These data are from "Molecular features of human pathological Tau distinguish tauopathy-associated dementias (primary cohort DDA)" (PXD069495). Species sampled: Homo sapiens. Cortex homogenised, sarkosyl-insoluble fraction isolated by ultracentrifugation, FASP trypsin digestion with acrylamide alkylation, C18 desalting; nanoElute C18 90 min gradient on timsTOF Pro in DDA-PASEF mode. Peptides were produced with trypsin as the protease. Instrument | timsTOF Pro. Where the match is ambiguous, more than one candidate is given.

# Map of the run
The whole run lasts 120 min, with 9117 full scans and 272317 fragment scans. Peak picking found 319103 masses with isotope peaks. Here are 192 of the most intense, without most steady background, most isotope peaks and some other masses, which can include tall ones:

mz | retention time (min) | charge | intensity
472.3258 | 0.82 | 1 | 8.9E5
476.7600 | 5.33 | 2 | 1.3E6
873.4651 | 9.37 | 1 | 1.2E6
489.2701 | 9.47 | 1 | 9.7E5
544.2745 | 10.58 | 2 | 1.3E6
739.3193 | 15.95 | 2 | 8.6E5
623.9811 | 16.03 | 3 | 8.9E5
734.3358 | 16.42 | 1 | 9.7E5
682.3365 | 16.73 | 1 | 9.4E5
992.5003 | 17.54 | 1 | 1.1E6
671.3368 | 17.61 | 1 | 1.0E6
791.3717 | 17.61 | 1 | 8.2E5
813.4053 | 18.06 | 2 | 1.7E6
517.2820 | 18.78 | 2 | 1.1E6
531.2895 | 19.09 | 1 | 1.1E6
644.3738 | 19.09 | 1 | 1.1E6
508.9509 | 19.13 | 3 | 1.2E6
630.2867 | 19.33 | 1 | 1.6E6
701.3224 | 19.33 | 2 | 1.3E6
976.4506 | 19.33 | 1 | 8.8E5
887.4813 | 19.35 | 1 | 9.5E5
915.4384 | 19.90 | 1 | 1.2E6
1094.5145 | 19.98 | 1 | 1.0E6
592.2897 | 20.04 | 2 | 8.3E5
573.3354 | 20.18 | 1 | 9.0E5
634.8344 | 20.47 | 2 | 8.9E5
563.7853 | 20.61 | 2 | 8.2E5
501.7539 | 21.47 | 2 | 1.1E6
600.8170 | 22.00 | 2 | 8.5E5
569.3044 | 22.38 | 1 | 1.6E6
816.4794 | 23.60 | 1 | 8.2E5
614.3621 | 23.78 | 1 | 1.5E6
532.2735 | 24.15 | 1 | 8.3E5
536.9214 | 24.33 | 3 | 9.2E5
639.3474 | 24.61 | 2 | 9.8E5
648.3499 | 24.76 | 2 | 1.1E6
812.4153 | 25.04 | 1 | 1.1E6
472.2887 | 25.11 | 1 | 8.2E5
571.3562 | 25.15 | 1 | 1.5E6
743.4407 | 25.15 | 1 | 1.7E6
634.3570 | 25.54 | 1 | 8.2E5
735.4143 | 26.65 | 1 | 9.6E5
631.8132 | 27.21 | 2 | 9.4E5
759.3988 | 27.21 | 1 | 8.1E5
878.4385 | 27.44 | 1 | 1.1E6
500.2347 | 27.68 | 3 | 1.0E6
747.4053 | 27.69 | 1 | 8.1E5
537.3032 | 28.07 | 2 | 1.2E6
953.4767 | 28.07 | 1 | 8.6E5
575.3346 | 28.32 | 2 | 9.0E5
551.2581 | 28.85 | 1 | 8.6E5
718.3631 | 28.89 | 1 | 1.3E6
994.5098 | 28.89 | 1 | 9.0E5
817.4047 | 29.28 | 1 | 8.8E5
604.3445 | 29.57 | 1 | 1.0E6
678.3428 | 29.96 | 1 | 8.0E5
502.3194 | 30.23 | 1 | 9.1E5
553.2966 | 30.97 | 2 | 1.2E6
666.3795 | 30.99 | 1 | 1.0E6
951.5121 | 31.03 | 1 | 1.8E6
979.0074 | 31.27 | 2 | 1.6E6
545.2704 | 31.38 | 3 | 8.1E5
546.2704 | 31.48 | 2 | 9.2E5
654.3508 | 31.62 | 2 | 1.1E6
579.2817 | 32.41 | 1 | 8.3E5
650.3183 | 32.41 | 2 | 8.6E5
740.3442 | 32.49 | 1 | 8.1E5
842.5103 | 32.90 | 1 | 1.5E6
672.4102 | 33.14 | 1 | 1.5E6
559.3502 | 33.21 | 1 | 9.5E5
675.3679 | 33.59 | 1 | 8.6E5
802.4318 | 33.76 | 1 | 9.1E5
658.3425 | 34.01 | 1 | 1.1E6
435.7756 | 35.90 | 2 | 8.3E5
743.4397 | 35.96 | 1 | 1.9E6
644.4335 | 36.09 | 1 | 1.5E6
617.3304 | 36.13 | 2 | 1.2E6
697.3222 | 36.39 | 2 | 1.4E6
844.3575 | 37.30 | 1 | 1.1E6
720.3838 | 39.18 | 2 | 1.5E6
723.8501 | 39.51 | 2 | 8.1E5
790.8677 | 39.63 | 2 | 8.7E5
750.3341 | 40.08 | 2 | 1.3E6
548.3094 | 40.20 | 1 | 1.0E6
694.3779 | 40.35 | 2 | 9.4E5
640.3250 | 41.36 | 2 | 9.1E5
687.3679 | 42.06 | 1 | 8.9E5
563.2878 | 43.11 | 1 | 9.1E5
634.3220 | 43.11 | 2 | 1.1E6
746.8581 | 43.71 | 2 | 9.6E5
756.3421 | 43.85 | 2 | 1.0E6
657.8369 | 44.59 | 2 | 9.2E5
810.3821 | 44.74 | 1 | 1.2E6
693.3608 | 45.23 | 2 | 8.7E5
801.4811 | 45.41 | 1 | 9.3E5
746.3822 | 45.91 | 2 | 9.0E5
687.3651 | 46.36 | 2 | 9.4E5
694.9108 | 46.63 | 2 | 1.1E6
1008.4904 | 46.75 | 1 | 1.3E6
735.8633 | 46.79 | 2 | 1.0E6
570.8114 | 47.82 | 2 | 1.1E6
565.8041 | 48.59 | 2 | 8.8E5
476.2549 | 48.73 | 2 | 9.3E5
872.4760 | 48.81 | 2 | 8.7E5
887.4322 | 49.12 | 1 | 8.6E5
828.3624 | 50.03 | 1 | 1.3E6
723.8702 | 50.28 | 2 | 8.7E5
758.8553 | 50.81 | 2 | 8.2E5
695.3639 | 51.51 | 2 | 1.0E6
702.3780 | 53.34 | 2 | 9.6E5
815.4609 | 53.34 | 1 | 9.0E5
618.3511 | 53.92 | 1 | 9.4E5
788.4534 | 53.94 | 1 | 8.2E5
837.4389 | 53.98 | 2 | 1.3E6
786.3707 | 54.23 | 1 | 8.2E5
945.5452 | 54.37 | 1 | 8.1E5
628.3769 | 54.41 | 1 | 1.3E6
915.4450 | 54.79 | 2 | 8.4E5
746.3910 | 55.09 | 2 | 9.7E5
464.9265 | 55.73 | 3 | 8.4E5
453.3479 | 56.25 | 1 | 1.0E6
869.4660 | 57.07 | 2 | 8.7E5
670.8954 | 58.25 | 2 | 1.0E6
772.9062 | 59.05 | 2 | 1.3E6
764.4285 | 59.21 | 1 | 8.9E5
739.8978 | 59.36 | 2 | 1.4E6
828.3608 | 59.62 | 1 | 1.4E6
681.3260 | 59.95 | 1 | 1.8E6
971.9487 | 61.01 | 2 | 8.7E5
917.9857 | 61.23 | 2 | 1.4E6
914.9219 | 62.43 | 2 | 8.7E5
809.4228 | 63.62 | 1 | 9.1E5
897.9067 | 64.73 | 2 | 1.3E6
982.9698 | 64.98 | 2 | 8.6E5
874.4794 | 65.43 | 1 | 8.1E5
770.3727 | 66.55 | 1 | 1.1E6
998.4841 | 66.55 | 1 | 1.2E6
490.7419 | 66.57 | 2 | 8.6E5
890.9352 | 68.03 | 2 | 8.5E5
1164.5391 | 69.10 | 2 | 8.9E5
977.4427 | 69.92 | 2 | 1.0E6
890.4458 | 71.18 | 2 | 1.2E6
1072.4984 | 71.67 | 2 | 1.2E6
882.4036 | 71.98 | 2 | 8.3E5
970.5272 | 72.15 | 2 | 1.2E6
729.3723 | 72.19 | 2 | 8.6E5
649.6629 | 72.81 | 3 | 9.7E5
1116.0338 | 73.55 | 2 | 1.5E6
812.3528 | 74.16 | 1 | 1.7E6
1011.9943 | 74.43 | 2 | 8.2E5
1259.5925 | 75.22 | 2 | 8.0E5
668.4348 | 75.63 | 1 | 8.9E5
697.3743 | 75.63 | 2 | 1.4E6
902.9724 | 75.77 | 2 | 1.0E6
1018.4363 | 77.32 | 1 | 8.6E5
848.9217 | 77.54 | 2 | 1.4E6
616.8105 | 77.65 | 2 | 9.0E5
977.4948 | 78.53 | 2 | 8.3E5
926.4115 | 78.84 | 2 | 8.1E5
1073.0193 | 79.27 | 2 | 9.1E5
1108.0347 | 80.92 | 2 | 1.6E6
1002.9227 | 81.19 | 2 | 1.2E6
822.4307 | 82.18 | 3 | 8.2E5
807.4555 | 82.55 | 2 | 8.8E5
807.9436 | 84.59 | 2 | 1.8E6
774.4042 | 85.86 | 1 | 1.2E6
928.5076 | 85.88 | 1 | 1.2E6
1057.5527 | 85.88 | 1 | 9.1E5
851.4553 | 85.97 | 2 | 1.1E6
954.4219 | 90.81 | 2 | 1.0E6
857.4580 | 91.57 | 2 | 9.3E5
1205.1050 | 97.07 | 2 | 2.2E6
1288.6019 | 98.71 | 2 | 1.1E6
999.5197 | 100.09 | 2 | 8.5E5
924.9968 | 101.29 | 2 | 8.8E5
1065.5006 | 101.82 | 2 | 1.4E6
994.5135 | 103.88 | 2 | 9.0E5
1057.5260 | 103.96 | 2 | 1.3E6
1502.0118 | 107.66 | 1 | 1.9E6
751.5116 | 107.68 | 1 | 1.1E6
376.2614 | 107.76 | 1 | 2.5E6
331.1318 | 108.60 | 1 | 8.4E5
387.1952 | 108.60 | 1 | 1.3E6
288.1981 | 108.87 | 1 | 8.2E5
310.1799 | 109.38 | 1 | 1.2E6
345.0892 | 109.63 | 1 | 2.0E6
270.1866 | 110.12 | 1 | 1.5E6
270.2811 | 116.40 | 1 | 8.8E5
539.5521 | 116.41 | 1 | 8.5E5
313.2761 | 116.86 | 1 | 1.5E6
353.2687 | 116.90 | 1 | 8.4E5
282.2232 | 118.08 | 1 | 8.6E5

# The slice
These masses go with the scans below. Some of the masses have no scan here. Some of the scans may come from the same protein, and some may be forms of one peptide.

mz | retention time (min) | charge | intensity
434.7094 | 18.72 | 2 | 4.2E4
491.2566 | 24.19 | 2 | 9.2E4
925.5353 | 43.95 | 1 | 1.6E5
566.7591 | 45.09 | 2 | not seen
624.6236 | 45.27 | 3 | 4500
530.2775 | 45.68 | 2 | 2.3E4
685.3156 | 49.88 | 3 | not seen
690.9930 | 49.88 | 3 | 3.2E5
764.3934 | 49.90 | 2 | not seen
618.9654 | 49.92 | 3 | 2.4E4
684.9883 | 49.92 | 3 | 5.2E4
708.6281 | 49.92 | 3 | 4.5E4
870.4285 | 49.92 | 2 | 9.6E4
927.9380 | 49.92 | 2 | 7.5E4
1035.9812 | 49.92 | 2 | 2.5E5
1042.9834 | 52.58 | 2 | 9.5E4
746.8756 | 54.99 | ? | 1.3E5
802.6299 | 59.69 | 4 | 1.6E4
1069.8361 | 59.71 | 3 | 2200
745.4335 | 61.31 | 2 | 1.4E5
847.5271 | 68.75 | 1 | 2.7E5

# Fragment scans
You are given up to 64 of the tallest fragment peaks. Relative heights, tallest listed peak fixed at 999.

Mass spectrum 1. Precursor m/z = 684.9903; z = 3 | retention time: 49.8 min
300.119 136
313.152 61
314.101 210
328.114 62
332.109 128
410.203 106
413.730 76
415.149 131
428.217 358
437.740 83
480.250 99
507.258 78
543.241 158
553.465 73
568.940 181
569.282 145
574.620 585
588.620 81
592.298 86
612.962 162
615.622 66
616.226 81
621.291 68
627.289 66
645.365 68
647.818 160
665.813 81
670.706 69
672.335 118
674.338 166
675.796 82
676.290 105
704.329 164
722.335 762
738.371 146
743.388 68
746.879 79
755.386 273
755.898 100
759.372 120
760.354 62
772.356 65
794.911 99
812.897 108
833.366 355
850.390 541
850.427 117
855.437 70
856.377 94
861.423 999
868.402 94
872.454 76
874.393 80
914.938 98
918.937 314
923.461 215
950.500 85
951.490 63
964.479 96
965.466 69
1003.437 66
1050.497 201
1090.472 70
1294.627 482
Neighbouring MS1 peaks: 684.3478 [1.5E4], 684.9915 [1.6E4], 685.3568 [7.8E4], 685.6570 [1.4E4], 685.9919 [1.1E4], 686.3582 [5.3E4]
Leading candidate: DTDPDSKPFSLQET[Dehydrated]YEAK, 50% / DTDPDSKPFSLQE[Dehydrated]TYEAK, 25% / DTDPDSKPFSLQETYE[Dehydrated]AK, 15%
Protein: Septin-11 (SEPTIN11, Q9NVA2) (or a close relative)
Peak labels (best match): 300.119 int(PDS); 314.101 b3-H2O; 328.114 int(DPD); 332.109 b3; 415.149 int(DPDS); 428.217 int(PDSK); 574.620 y15+++; 612.962 y16+++; 647.818 y11++; 672.335 int(PDSKPF); 704.329 y6-H2O; 722.335 y6; 746.879 y13-NH3++; 755.386 y13++; 772.356 b14++; 812.897 y14++; 833.366 y7-NH3; 850.390 y7; 856.377 b8; 861.423 y15++; 918.937 y16++; 1003.437 b9; 1050.497 y9; 1090.472 b10; 1294.627 y11

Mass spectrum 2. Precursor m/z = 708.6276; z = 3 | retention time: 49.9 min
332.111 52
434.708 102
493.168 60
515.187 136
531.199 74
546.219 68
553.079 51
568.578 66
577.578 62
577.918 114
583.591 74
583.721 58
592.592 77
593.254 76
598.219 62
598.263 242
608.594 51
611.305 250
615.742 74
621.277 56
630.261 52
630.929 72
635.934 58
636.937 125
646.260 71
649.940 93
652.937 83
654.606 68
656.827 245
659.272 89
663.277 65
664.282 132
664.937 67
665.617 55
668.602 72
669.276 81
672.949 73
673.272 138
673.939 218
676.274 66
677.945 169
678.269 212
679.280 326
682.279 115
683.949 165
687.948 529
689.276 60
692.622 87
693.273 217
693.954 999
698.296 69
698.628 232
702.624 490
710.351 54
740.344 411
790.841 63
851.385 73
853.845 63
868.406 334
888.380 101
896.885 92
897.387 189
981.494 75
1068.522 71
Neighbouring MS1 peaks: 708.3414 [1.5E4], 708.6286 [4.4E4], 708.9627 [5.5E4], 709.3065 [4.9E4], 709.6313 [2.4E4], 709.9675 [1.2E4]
Leading candidate: DTDPDSKPFSLQETYEAK and an iron(III) ion in place of three protons (+52.911 Da), position not fixed by the fragments, 40%
Protein: Septin-11 (SEPTIN11, Q9NVA2) (or a close relative), if the peptide is right
Peak labels: 332.111 b3; 434.708 y7++; 598.263 y15+++; 611.305 y5; 656.827 y11++; 702.624 prec-H2O+++; 740.344 y6; 851.385 y7-NH3; 868.406 y7; 888.380 y15-NH3++; 896.885 y15++; 897.387 y15++ 13C; 981.494 y8; 1068.522 y9

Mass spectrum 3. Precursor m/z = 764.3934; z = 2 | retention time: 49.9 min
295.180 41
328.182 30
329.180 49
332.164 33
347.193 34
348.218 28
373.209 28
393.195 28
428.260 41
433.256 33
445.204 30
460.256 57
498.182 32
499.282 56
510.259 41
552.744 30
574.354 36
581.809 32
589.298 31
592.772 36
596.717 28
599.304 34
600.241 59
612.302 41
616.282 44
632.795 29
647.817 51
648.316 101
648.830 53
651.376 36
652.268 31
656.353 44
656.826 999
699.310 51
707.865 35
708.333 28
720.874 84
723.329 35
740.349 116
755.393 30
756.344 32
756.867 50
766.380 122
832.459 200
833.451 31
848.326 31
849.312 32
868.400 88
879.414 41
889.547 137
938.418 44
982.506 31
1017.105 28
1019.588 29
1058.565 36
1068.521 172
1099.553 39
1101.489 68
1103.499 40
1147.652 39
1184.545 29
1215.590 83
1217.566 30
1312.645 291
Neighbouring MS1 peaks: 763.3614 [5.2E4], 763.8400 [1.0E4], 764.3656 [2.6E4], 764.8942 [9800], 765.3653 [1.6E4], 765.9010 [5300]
Leading candidate: SKPFSLQETYEAK, 99%
Protein: Septin-11 (SEPTIN11, Q9NVA2) (or a close relative)
Peak labels: 295.180 b3-H2O; 329.180 y3-H2O; 332.164 int(PFS); 347.193 y3; 460.256 b4; 510.259 y4; 647.817 y11-H2O++; 648.316 y11-NH3++; 656.826 y11++; 720.874 y12++; 723.329 y6-NH3; 740.349 y6; 755.393 prec-H2O++; 868.400 y7; 1068.521 y9; 1215.590 y10; 1312.645 y11

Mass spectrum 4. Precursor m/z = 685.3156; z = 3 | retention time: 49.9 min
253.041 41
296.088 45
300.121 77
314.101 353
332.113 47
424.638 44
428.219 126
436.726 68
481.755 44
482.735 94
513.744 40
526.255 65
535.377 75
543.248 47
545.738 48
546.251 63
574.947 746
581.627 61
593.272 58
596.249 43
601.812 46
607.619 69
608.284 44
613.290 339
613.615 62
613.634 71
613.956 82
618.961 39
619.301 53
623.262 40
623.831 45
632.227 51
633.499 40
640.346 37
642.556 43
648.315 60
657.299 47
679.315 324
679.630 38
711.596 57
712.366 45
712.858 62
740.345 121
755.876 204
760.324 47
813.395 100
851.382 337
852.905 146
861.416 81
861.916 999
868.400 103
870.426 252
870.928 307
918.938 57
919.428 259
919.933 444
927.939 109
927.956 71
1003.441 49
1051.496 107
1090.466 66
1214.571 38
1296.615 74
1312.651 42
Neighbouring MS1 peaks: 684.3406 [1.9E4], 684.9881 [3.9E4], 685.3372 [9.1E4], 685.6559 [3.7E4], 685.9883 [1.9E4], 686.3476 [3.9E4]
Leading candidate: DTDPDSKPFSLQ[Ammonia-loss]ETYEAK, 65%
Protein: Septin-11 (SEPTIN11, Q9NVA2) (or a close relative), if the peptide is right
Peak labels: 300.121 int(PDS); 314.101 b3-H2O; 332.113 b3; 482.735 y8++; 526.255 y9++; 545.738 b10++; 574.947 y15+++; 593.272 b11-H2O++; 613.290 y16+++; 648.315 y11++; 679.315 prec-H2O+++; 679.630 prec-NH3+++; 712.366 y12++; 740.345 y6; 755.876 y13++; 813.395 y14++; 851.382 y7; 852.905 y15-H2O++; 861.916 y15++; 919.428 y16++; 919.933 y16++ 13C; 1003.441 b9; 1051.496 y9; 1090.466 b10

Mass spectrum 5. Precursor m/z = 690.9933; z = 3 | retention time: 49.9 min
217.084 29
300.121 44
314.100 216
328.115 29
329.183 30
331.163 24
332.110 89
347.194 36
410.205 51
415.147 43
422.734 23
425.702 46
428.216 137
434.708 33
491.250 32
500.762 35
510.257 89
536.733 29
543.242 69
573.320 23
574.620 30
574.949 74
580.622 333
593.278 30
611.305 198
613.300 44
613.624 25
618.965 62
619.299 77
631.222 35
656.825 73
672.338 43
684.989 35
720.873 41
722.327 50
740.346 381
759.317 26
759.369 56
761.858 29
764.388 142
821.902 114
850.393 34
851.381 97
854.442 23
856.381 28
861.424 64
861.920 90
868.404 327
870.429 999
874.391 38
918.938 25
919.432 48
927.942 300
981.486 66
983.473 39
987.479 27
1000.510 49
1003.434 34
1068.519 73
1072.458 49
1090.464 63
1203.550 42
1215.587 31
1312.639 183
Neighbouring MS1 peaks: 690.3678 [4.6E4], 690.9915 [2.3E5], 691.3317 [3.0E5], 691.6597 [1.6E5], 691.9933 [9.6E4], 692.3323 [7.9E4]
Relative to scan 3, the neutral mass is about 543.19 Da heavier. Shared peaks include that scan's y4, y6, y7, y9, y10, y11, y11++ and y12++. Shifted by that mass: that scan's b4 to 1003.434 (b9 here).
Leading candidate: DTDPDSKPFSLQETYEAK, 99%
Protein: Septin-11 (SEPTIN11, Q9NVA2) (or a close relative)
Peak labels: 217.084 b2; 300.121 int(PDS); 314.100 b3-H2O; 328.115 int(DPD); 329.183 y3-H2O; 331.163 int(DSK); 332.110 b3; 347.194 y3; 415.147 int(DPDS); 425.702 y7-H2O++; 428.216 int(PDSK); 434.708 y7++; 491.250 y8++; 510.257 y4; 536.733 b10-H2O++; 580.622 y15+++; 593.278 b11-H2O++; 611.305 y5; 618.965 y16+++; 619.299 y16+++ 13C; 631.222 b6; 656.825 y11++; 672.338 int(PDSKPF); 684.989 prec-H2O+++; 720.873 y12++; 722.327 y6-H2O; 740.346 y6; 759.317 b7; 764.388 y13++; 821.902 y14++; 850.393 y7-H2O; 851.381 y7-NH3; 856.381 b8; 861.424 y15-H2O++; 861.920 y15-NH3++; 868.404 y7; 870.429 y15++; 918.938 y16-H2O++; 919.432 y16-NH3++; 927.942 y16++; 981.486 y8; 1003.434 b9; 1068.519 y9; 1072.458 b10-H2O; 1090.464 b10; 1203.550 b11; 1215.587 y10; 1312.639 y11

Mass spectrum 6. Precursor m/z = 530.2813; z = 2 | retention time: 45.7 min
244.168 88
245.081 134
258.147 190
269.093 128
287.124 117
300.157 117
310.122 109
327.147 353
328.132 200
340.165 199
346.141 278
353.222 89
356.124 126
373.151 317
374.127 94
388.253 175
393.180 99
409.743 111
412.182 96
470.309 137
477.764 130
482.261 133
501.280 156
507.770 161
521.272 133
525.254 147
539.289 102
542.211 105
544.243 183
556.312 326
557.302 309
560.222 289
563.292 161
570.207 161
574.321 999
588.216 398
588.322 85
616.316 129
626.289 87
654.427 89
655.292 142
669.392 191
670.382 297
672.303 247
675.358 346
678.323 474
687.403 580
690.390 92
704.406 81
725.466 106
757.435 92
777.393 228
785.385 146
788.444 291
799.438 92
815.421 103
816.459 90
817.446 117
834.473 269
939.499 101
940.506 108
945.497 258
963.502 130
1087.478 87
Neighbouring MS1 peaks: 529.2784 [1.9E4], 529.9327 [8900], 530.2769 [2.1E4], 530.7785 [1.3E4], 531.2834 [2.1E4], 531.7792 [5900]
Leading candidate: unassigned

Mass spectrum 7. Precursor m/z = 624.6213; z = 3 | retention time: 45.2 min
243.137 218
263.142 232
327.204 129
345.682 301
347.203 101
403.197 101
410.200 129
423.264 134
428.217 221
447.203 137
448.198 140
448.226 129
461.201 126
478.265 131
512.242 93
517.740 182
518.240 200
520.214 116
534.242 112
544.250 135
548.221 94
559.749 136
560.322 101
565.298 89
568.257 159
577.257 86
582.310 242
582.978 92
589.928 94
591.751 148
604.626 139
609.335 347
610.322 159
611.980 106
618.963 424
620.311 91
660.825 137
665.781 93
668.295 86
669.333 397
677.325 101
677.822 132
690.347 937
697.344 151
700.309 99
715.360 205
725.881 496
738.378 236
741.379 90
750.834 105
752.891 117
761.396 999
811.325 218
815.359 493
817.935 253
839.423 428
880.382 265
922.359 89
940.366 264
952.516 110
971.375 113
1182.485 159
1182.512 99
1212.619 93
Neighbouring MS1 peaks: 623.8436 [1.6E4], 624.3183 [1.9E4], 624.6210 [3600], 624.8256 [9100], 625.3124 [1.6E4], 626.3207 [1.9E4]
Leading candidate: LEEM[Oxidation]GFKDTDPDSKPF, 80%
Protein: Septin-11 (SEPTIN11, Q9NVA2) (or a close relative), if the peptide is right
Peak labels: 243.137 b2; 263.142 y2; 345.682 y6++; 403.197 y7++; 428.217 int(PDSK); 478.265 y4; 534.242 b9++; 591.751 b10++; 677.325 y12++; 677.822 y12++ 13C; 690.347 y6; 750.834 y13++; 815.359 y14++; 1182.485 b10

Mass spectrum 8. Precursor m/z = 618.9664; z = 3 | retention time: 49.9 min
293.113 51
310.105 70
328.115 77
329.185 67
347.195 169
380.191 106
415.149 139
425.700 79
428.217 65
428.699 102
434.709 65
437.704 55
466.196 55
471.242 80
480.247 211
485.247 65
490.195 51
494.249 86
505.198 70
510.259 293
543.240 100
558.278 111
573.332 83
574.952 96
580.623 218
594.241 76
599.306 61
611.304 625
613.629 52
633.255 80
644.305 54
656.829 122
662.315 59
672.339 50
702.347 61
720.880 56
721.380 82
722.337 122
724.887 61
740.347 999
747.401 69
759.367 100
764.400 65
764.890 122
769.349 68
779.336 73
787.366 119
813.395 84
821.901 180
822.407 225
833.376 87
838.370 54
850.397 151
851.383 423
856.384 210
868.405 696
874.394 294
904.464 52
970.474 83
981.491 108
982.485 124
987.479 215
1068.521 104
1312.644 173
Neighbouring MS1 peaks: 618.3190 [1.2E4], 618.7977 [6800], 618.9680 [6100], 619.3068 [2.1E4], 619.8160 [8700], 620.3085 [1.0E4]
Against scan 5, this peptide measures about 216.08 Da lighter. Shared peaks include scan 5's y8, y9, y11, y11++, y12++, y13++, y14++ and y15+++. Moved by the same mass: scan 5's b6 to 415.149 (b4 here), b7 to 543.240 (b5 here), b9 to 787.366 (b7 here), b10 to 874.394 (b8 here), b11 to 987.479 (b9 here).
Leading candidate: DPDSKPFSLQETYEAK, 99%
Protein: Septin-11 (SEPTIN11, Q9NVA2) (or a close relative)
Peak labels: 293.113 int(YE); 310.105 b3-H2O; 328.115 b3; 329.185 y3-H2O; 347.195 y3; 415.149 b4; 425.700 y7-H2O++; 428.217 int(PDSK); 428.699 b8-H2O++; 434.709 y7++; 437.704 b8++; 494.249 b9++; 510.259 y4; 543.240 b5; 558.278 b10++; 580.623 y15+++; 611.304 y5; 656.829 y11++; 672.339 int(PDSKPF); 702.347 int(PFSLQE); 720.880 y12++; 721.380 y12++ 13C; 722.337 y6-H2O; 740.347 y6; 759.367 a7; 764.400 y13++; 769.349 b7-H2O; 787.366 b7; 813.395 y14-NH3++; 821.901 y14++; 822.407 y14++ 13C; 850.397 y7-H2O; 851.383 y7-NH3; 856.384 b8-H2O; 868.405 y7; 874.394 b8; 981.491 y8; 987.479 b9; 1068.521 y9; 1312.644 y11

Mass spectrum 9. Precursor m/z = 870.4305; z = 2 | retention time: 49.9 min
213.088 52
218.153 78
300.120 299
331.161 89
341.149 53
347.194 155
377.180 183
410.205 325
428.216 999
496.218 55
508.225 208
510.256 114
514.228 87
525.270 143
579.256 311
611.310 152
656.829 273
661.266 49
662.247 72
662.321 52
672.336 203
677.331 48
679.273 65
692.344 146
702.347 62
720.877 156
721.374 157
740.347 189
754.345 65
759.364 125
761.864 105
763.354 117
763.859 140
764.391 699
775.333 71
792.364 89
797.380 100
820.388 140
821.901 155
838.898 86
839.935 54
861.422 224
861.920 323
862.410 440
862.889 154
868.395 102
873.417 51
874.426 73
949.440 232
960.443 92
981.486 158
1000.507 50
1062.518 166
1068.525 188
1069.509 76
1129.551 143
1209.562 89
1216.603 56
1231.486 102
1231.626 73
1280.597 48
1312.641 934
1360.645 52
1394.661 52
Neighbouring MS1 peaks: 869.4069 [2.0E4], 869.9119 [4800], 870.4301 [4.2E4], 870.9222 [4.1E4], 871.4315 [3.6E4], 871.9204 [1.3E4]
Against scan 8, the neutral mass is about 115.03 Da lighter. The two peak together, so the shorter may have broken off the longer in the ion source. Recurring here: that scan's y7, y8, y9, y11, y11++, y12++, y13++ and y14++. Moved by the same mass: scan 8's b3 to 213.088 (b2 here), b4 to 300.120 (b3 here), b5 to 428.216 (b4 here), b7 to 672.336 (b6 here), b8 to 759.364 (b7 here).
Leading candidate: PDSKPFSLQETYEAK, 99%
Protein: Septin-11 (SEPTIN11, Q9NVA2) (or a close relative)
Peak labels: 213.088 b2; 218.153 y2; 300.120 b3; 331.161 int(DSK); 347.194 y3; 410.205 b4-H2O; 428.216 b4; 510.256 y4; 525.270 b5; 611.310 y5; 656.829 y11++; 672.336 b6; 702.347 int(PFSLQE); 720.877 y12++; 721.374 y12++ 13C; 740.347 y6; 759.364 b7; 761.864 b13++; 764.391 y13++; 797.380 b14++; 821.901 y14++; 861.422 prec-H2O++; 861.920 prec-NH3++; 868.395 y7; 981.486 y8; 1000.507 b9; 1068.525 y9; 1129.551 b10; 1312.641 y11

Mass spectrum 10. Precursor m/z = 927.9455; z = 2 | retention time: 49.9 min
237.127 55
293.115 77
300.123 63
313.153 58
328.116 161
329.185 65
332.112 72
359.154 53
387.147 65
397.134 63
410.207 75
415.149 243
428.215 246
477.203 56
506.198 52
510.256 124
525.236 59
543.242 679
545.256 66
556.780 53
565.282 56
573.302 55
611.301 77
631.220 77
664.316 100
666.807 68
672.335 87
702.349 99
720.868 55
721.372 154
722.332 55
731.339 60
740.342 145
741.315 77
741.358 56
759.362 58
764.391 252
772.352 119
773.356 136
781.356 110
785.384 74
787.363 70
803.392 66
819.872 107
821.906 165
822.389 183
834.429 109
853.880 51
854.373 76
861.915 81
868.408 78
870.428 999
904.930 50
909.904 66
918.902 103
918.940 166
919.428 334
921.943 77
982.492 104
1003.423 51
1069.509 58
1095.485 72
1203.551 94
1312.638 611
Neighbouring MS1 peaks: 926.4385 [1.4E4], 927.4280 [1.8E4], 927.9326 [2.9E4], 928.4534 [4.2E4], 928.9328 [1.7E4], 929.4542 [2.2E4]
Same neutral mass as scan 8, at another charge and at about the same time. Recurring here: scan 8's y4, y5, y6, y7, y11, y12++, y13++ and y14++.
Leading candidate: DPDSKPFSLQETYEAK, 99%
Protein: Septin-11 (SEPTIN11, Q9NVA2) (or a close relative)
Peak labels: 293.115 int(YE); 300.123 a3; 328.116 b3; 329.185 y3-H2O; 359.154 int(QET); 397.134 b4-H2O; 415.149 b4; 428.215 int(PDSK); 510.256 y4; 525.236 b5-H2O; 543.242 b5; 573.302 int(PFSLQ); 611.301 y5; 664.316 b12-H2O++; 672.335 int(PDSKPF); 702.349 int(PFSLQE); 720.868 y12++; 722.332 y6-H2O; 740.342 y6; 764.391 y13++; 787.363 b7; 821.906 y14++; 861.915 y15-NH3++; 868.408 y7; 870.428 y15++; 918.940 prec-H2O++; 919.428 prec-NH3++; 1312.638 y11

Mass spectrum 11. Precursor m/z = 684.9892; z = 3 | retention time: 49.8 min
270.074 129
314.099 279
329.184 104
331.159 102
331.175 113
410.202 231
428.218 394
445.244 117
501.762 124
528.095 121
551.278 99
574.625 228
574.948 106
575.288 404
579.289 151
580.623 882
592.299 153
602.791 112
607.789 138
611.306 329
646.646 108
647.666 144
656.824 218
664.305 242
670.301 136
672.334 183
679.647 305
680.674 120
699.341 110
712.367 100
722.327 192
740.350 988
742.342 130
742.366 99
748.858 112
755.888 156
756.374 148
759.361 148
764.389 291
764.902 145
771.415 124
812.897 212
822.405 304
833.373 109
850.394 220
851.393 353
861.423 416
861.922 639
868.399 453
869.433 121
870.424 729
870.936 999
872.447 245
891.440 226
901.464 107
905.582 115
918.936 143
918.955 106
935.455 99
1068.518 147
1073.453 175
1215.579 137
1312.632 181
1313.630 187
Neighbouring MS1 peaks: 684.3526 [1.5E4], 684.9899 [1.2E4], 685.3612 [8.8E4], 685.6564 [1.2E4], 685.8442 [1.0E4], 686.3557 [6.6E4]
Compared with scan 5, this peptide measures about 18.01 Da lighter. The peaks in common include scan 5's y5, y6, y7, y9, y10, y11, y11++ and y13++. Moved by the same mass, divided by the ion's charge: that scan's y14++ to 812.897, y15++ to 861.423, y16++ to 918.936.
Leading candidate: DTDPD[Dehydrated]SKPFSLQETYEAK, 80% / DTDPDS[Dehydrated]KPFSLQETYEAK, 5%
Protein: Septin-11 (SEPTIN11, Q9NVA2) (or a close relative)
Peak labels (best match): 314.099 b3-H2O; 329.184 y3-H2O; 410.202 int(PD[Dehydrated]SK); 445.244 int(PFSL); 611.306 y5; 646.646 y17+++; 656.824 y11++; 712.367 y12-NH3++; 722.327 y6-H2O; 740.350 y6; 764.389 y13++; 812.897 y14++; 850.394 y7-H2O; 861.423 y15++; 861.922 y15++ 13C; 868.399 y7; 918.936 y16++; 1068.518 y9; 1215.579 y10; 1312.632 y11; 1313.630 y11 13C

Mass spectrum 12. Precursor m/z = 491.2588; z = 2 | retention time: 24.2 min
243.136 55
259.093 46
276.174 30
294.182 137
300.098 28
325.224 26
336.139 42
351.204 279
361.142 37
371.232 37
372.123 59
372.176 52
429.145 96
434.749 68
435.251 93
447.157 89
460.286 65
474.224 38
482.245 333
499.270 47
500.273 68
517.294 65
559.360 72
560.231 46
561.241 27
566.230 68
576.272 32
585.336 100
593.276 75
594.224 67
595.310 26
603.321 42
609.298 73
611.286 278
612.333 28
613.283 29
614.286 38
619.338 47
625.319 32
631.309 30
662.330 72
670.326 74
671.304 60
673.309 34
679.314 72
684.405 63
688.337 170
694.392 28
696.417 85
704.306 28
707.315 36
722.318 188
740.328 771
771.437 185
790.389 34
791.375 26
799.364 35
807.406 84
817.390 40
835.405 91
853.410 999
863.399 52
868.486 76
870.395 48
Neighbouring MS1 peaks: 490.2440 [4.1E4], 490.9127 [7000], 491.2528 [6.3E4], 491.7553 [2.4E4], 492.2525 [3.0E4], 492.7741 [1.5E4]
Leading candidate: KLEEMGFK, 99%
Protein: Septin-11 (SEPTIN11, Q9NVA2) (or a close relative)
Peak labels: 243.136 int(LE); 259.093 int(EE); 294.182 y2; 336.139 int(MGF); 351.204 y3; 371.232 b3; 372.176 int(LEE); 447.157 int(EEMG); 482.245 y4; 500.273 b4; 593.276 y5-H2O; 603.321 a5; 611.286 y5; 614.286 b5-NH3; 631.309 b5; 670.326 b6-H2O; 671.304 b6-NH3; 688.337 b6; 722.318 y6-H2O; 740.328 y6; 807.406 a7; 817.390 b7-H2O; 835.405 b7; 853.410 y7

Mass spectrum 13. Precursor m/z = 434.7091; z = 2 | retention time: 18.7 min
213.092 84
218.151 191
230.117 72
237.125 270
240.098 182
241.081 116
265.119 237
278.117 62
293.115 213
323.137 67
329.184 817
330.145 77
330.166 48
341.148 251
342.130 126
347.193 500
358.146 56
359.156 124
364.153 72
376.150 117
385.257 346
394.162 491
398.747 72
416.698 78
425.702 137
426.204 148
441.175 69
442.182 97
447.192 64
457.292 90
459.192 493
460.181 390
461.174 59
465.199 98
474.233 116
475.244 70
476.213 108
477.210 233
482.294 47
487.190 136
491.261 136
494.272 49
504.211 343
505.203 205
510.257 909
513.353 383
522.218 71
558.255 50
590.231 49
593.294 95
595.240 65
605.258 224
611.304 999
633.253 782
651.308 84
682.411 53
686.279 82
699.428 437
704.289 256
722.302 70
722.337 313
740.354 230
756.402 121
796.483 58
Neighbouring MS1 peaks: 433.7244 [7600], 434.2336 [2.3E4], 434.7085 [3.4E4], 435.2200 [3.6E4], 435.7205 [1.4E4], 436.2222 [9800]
Compared with scan 3, this peptide measures about 659.37 Da lighter. Shared peaks include that scan's y3, y4 and y6.
Leading candidate: QETYEAK, 99%
Protein: Septin-11 (SEPTIN11, Q9NVA2) (or a close relative)
Peak labels: 218.151 y2; 230.117 a2; 237.125 int(TY-CO); 240.098 b2-H2O; 241.081 b2-NH3; 265.119 int(TY); 293.115 int(YE); 329.184 y3-H2O; 330.166 y3-NH3; 341.148 b3-H2O; 342.130 b3-NH3; 347.193 y3; 359.156 b3; 364.153 int(YEA); 376.150 int(ETY-H2O); 394.162 int(ETY); 425.702 prec-H2O++; 426.204 prec-H2O++ 13C; 465.199 int(TYEA); 504.211 b4-H2O; 510.257 y4; 522.218 b4; 593.294 y5-H2O; 611.304 y5; 633.253 b5-H2O; 704.289 b6-H2O; 722.302 b6; 722.337 y6-H2O; 740.354 y6

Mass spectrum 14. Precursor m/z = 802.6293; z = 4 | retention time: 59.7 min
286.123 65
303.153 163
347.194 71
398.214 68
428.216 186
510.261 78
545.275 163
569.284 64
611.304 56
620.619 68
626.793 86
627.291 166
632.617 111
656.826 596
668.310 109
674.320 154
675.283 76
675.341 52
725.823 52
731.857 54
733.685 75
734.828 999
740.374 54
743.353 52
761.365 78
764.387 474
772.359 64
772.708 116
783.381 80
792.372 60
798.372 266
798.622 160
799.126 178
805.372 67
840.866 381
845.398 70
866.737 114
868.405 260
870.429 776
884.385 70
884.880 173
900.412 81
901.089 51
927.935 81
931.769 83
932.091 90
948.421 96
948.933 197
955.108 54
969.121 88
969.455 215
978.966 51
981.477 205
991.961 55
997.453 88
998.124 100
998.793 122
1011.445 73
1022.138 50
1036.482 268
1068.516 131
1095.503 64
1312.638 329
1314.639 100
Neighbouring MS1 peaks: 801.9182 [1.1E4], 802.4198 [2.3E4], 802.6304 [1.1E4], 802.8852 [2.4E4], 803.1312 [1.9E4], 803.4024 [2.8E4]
Compared with scan 5, this peptide measures about 1136.53 Da heavier. The peaks in common include that scan's y7, y8, y9, y11, y11++, y13++, y15++ and y16++.
Leading candidate: C[Propionamide]KLEEMGFKDTDPDSKPFSLQETYEAK, 99%
Protein: Septin-11 (SEPTIN11, Q9NVA2) (or a close relative)
Peak labels: 286.123 b2-NH3; 303.153 b2; 347.194 y3; 398.214 b3-H2O; 428.216 int(PDSK); 510.261 y4; 545.275 b4; 569.284 b9++; 611.304 y5; 626.793 b10++; 632.617 b16+++; 656.826 y11++; 668.310 b11-H2O++; 674.320 b5; 725.823 b12-H2O++; 733.685 y19+++; 734.828 b12++; 764.387 y13++; 798.372 prec-NH3++++; 798.622 prec-NH3++++ 13C; 805.372 b6; 840.866 b14++; 845.398 y22+++; 868.405 y7; 870.429 y15++; 884.385 b15++; 927.935 y16++; 948.421 b16++; 969.121 y25+++; 969.455 y17-H2O++; 981.477 y8; 997.453 b25+++; 1068.516 y9; 1312.638 y11

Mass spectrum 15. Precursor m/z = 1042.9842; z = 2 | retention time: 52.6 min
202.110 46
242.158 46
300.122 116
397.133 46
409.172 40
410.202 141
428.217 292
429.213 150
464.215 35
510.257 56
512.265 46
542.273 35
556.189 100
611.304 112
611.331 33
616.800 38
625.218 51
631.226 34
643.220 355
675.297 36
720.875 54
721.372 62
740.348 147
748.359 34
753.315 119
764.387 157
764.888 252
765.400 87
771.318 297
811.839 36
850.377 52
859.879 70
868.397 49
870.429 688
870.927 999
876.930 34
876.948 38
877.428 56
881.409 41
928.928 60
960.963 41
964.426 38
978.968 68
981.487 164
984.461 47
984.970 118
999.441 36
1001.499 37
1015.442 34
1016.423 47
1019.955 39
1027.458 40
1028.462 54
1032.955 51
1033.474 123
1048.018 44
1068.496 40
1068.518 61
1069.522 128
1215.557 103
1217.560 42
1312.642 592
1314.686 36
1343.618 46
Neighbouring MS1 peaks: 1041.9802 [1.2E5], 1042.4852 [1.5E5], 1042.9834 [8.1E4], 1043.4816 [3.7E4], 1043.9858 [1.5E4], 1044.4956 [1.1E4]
Leading candidate: DTD[Methyl]PDSKPFSLQETYEAK, 45% / D[Methyl]TDPDSKPFSLQETYEAK, 45%
Protein: Septin-11 (SEPTIN11, Q9NVA2) (or a close relative)
Peak labels (best match): 300.122 int(PDS); 428.217 int(PDSK); 510.257 y4; 611.304 y5; 720.875 y12++; 721.372 y12++ 13C; 740.348 y6; 764.387 y13++; 764.888 y13++ 13C; 868.397 y7; 870.429 y15++; 870.927 y15++ 13C; 981.487 y8; 999.441 b9-H2O; 1068.518 y9; 1217.560 b11; 1312.642 y11

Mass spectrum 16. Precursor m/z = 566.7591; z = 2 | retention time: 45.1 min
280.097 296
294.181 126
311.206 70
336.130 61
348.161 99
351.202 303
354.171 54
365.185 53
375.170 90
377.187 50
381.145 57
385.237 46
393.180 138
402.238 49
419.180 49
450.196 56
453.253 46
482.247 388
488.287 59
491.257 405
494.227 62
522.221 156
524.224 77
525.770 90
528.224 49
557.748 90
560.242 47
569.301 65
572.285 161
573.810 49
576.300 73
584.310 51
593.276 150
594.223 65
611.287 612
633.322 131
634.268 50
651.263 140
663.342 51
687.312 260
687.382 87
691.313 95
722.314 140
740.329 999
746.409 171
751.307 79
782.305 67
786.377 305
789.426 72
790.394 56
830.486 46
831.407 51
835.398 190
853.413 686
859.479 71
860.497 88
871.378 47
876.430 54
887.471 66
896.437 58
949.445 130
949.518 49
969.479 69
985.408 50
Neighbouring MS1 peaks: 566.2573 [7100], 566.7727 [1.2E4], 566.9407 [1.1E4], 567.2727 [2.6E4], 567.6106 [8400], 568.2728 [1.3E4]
Compared with scan 12, this peptide measures about 151.00 Da heavier. Recurring here: scan 12's y2, y3, y4, y5, y6 and y7. Shifted by that mass: scan 12's b3 to 522.221 (b4 here), b4 to 651.263 (b5 here), b5 to 782.305 (b6 here).
Leading candidate: C[Trioxidation]KLEEMGFK, 85%
Protein: Septin-11 (SEPTIN11, Q9NVA2) (or a close relative)
Peak labels: 280.097 b2; 294.181 y2; 351.202 y3; 365.185 a3; 375.170 b3-H2O; 393.180 b3; 482.247 y4; 491.257 y8++; 494.227 a4; 522.221 b4; 557.748 prec-H2O++; 593.276 y5-H2O; 611.287 y5; 651.263 b5; 722.314 y6-H2O; 740.329 y6; 782.305 b6; 835.398 y7-H2O; 853.413 y7

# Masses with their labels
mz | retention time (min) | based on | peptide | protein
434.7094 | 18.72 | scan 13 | QETYEAK | SEPTIN11 (or a close relative)
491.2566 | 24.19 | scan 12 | KLEEMGFK | SEPTIN11 (or a close relative)
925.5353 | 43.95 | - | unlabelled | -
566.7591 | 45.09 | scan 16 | C[Trioxidation]KLEEMGFK | SEPTIN11 (or a close relative)
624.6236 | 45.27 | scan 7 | LEEM[Oxidation]GFKDTDPDSKPF (uncertain) | SEPTIN11 (or a close relative), if the peptide is right
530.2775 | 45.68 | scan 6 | unlabelled | -
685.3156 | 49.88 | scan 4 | DTDPDSKPFSLQ[Ammonia-loss]ETYEAK (uncertain) | SEPTIN11 (or a close relative), if the peptide is right
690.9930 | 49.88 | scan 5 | DTDPDSKPFSLQETYEAK | SEPTIN11 (or a close relative)
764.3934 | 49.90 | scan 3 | SKPFSLQETYEAK | SEPTIN11 (or a close relative)
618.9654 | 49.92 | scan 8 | DPDSKPFSLQETYEAK | SEPTIN11 (or a close relative)
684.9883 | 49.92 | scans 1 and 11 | DTDPD[Dehydrated]SKPFSLQETYEAK (site uncertain) | SEPTIN11 (or a close relative)
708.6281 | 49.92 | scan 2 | DTDPDSKPFSLQETYEAK plus an iron(III) ion in place of three protons (+52.911 Da), site not determined (only a guess) | SEPTIN11 (or a close relative), if the peptide is right
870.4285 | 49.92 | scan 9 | PDSKPFSLQETYEAK | SEPTIN11 (or a close relative)
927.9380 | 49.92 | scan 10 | DPDSKPFSLQETYEAK | SEPTIN11 (or a close relative)
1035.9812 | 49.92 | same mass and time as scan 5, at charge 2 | DTDPDSKPFSLQETYEAK | SEPTIN11 (or a close relative)
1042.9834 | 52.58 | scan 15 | DTD[Methyl]PDSKPFSLQETYEAK (site uncertain) | SEPTIN11 (or a close relative)
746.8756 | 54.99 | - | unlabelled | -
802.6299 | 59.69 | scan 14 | C[Propionamide]KLEEMGFKDTDPDSKPFSLQETYEAK | SEPTIN11 (or a close relative)
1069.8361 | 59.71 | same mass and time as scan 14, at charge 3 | C[Propionamide]KLEEMGFKDTDPDSKPFSLQETYEAK | SEPTIN11 (or a close relative)
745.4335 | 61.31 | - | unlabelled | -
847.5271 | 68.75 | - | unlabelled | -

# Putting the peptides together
- Scans 1, 3, 5, 8, 9, 10, 11, 12, 13, 14, 15 and 16: 8 peptides of Septin-11 (SEPTIN11, Q9NVA2). These scans cover residues 300-326 of its 429 residues. Each could also come from a close relative. Scans 2, 4 and 7 may belong here too.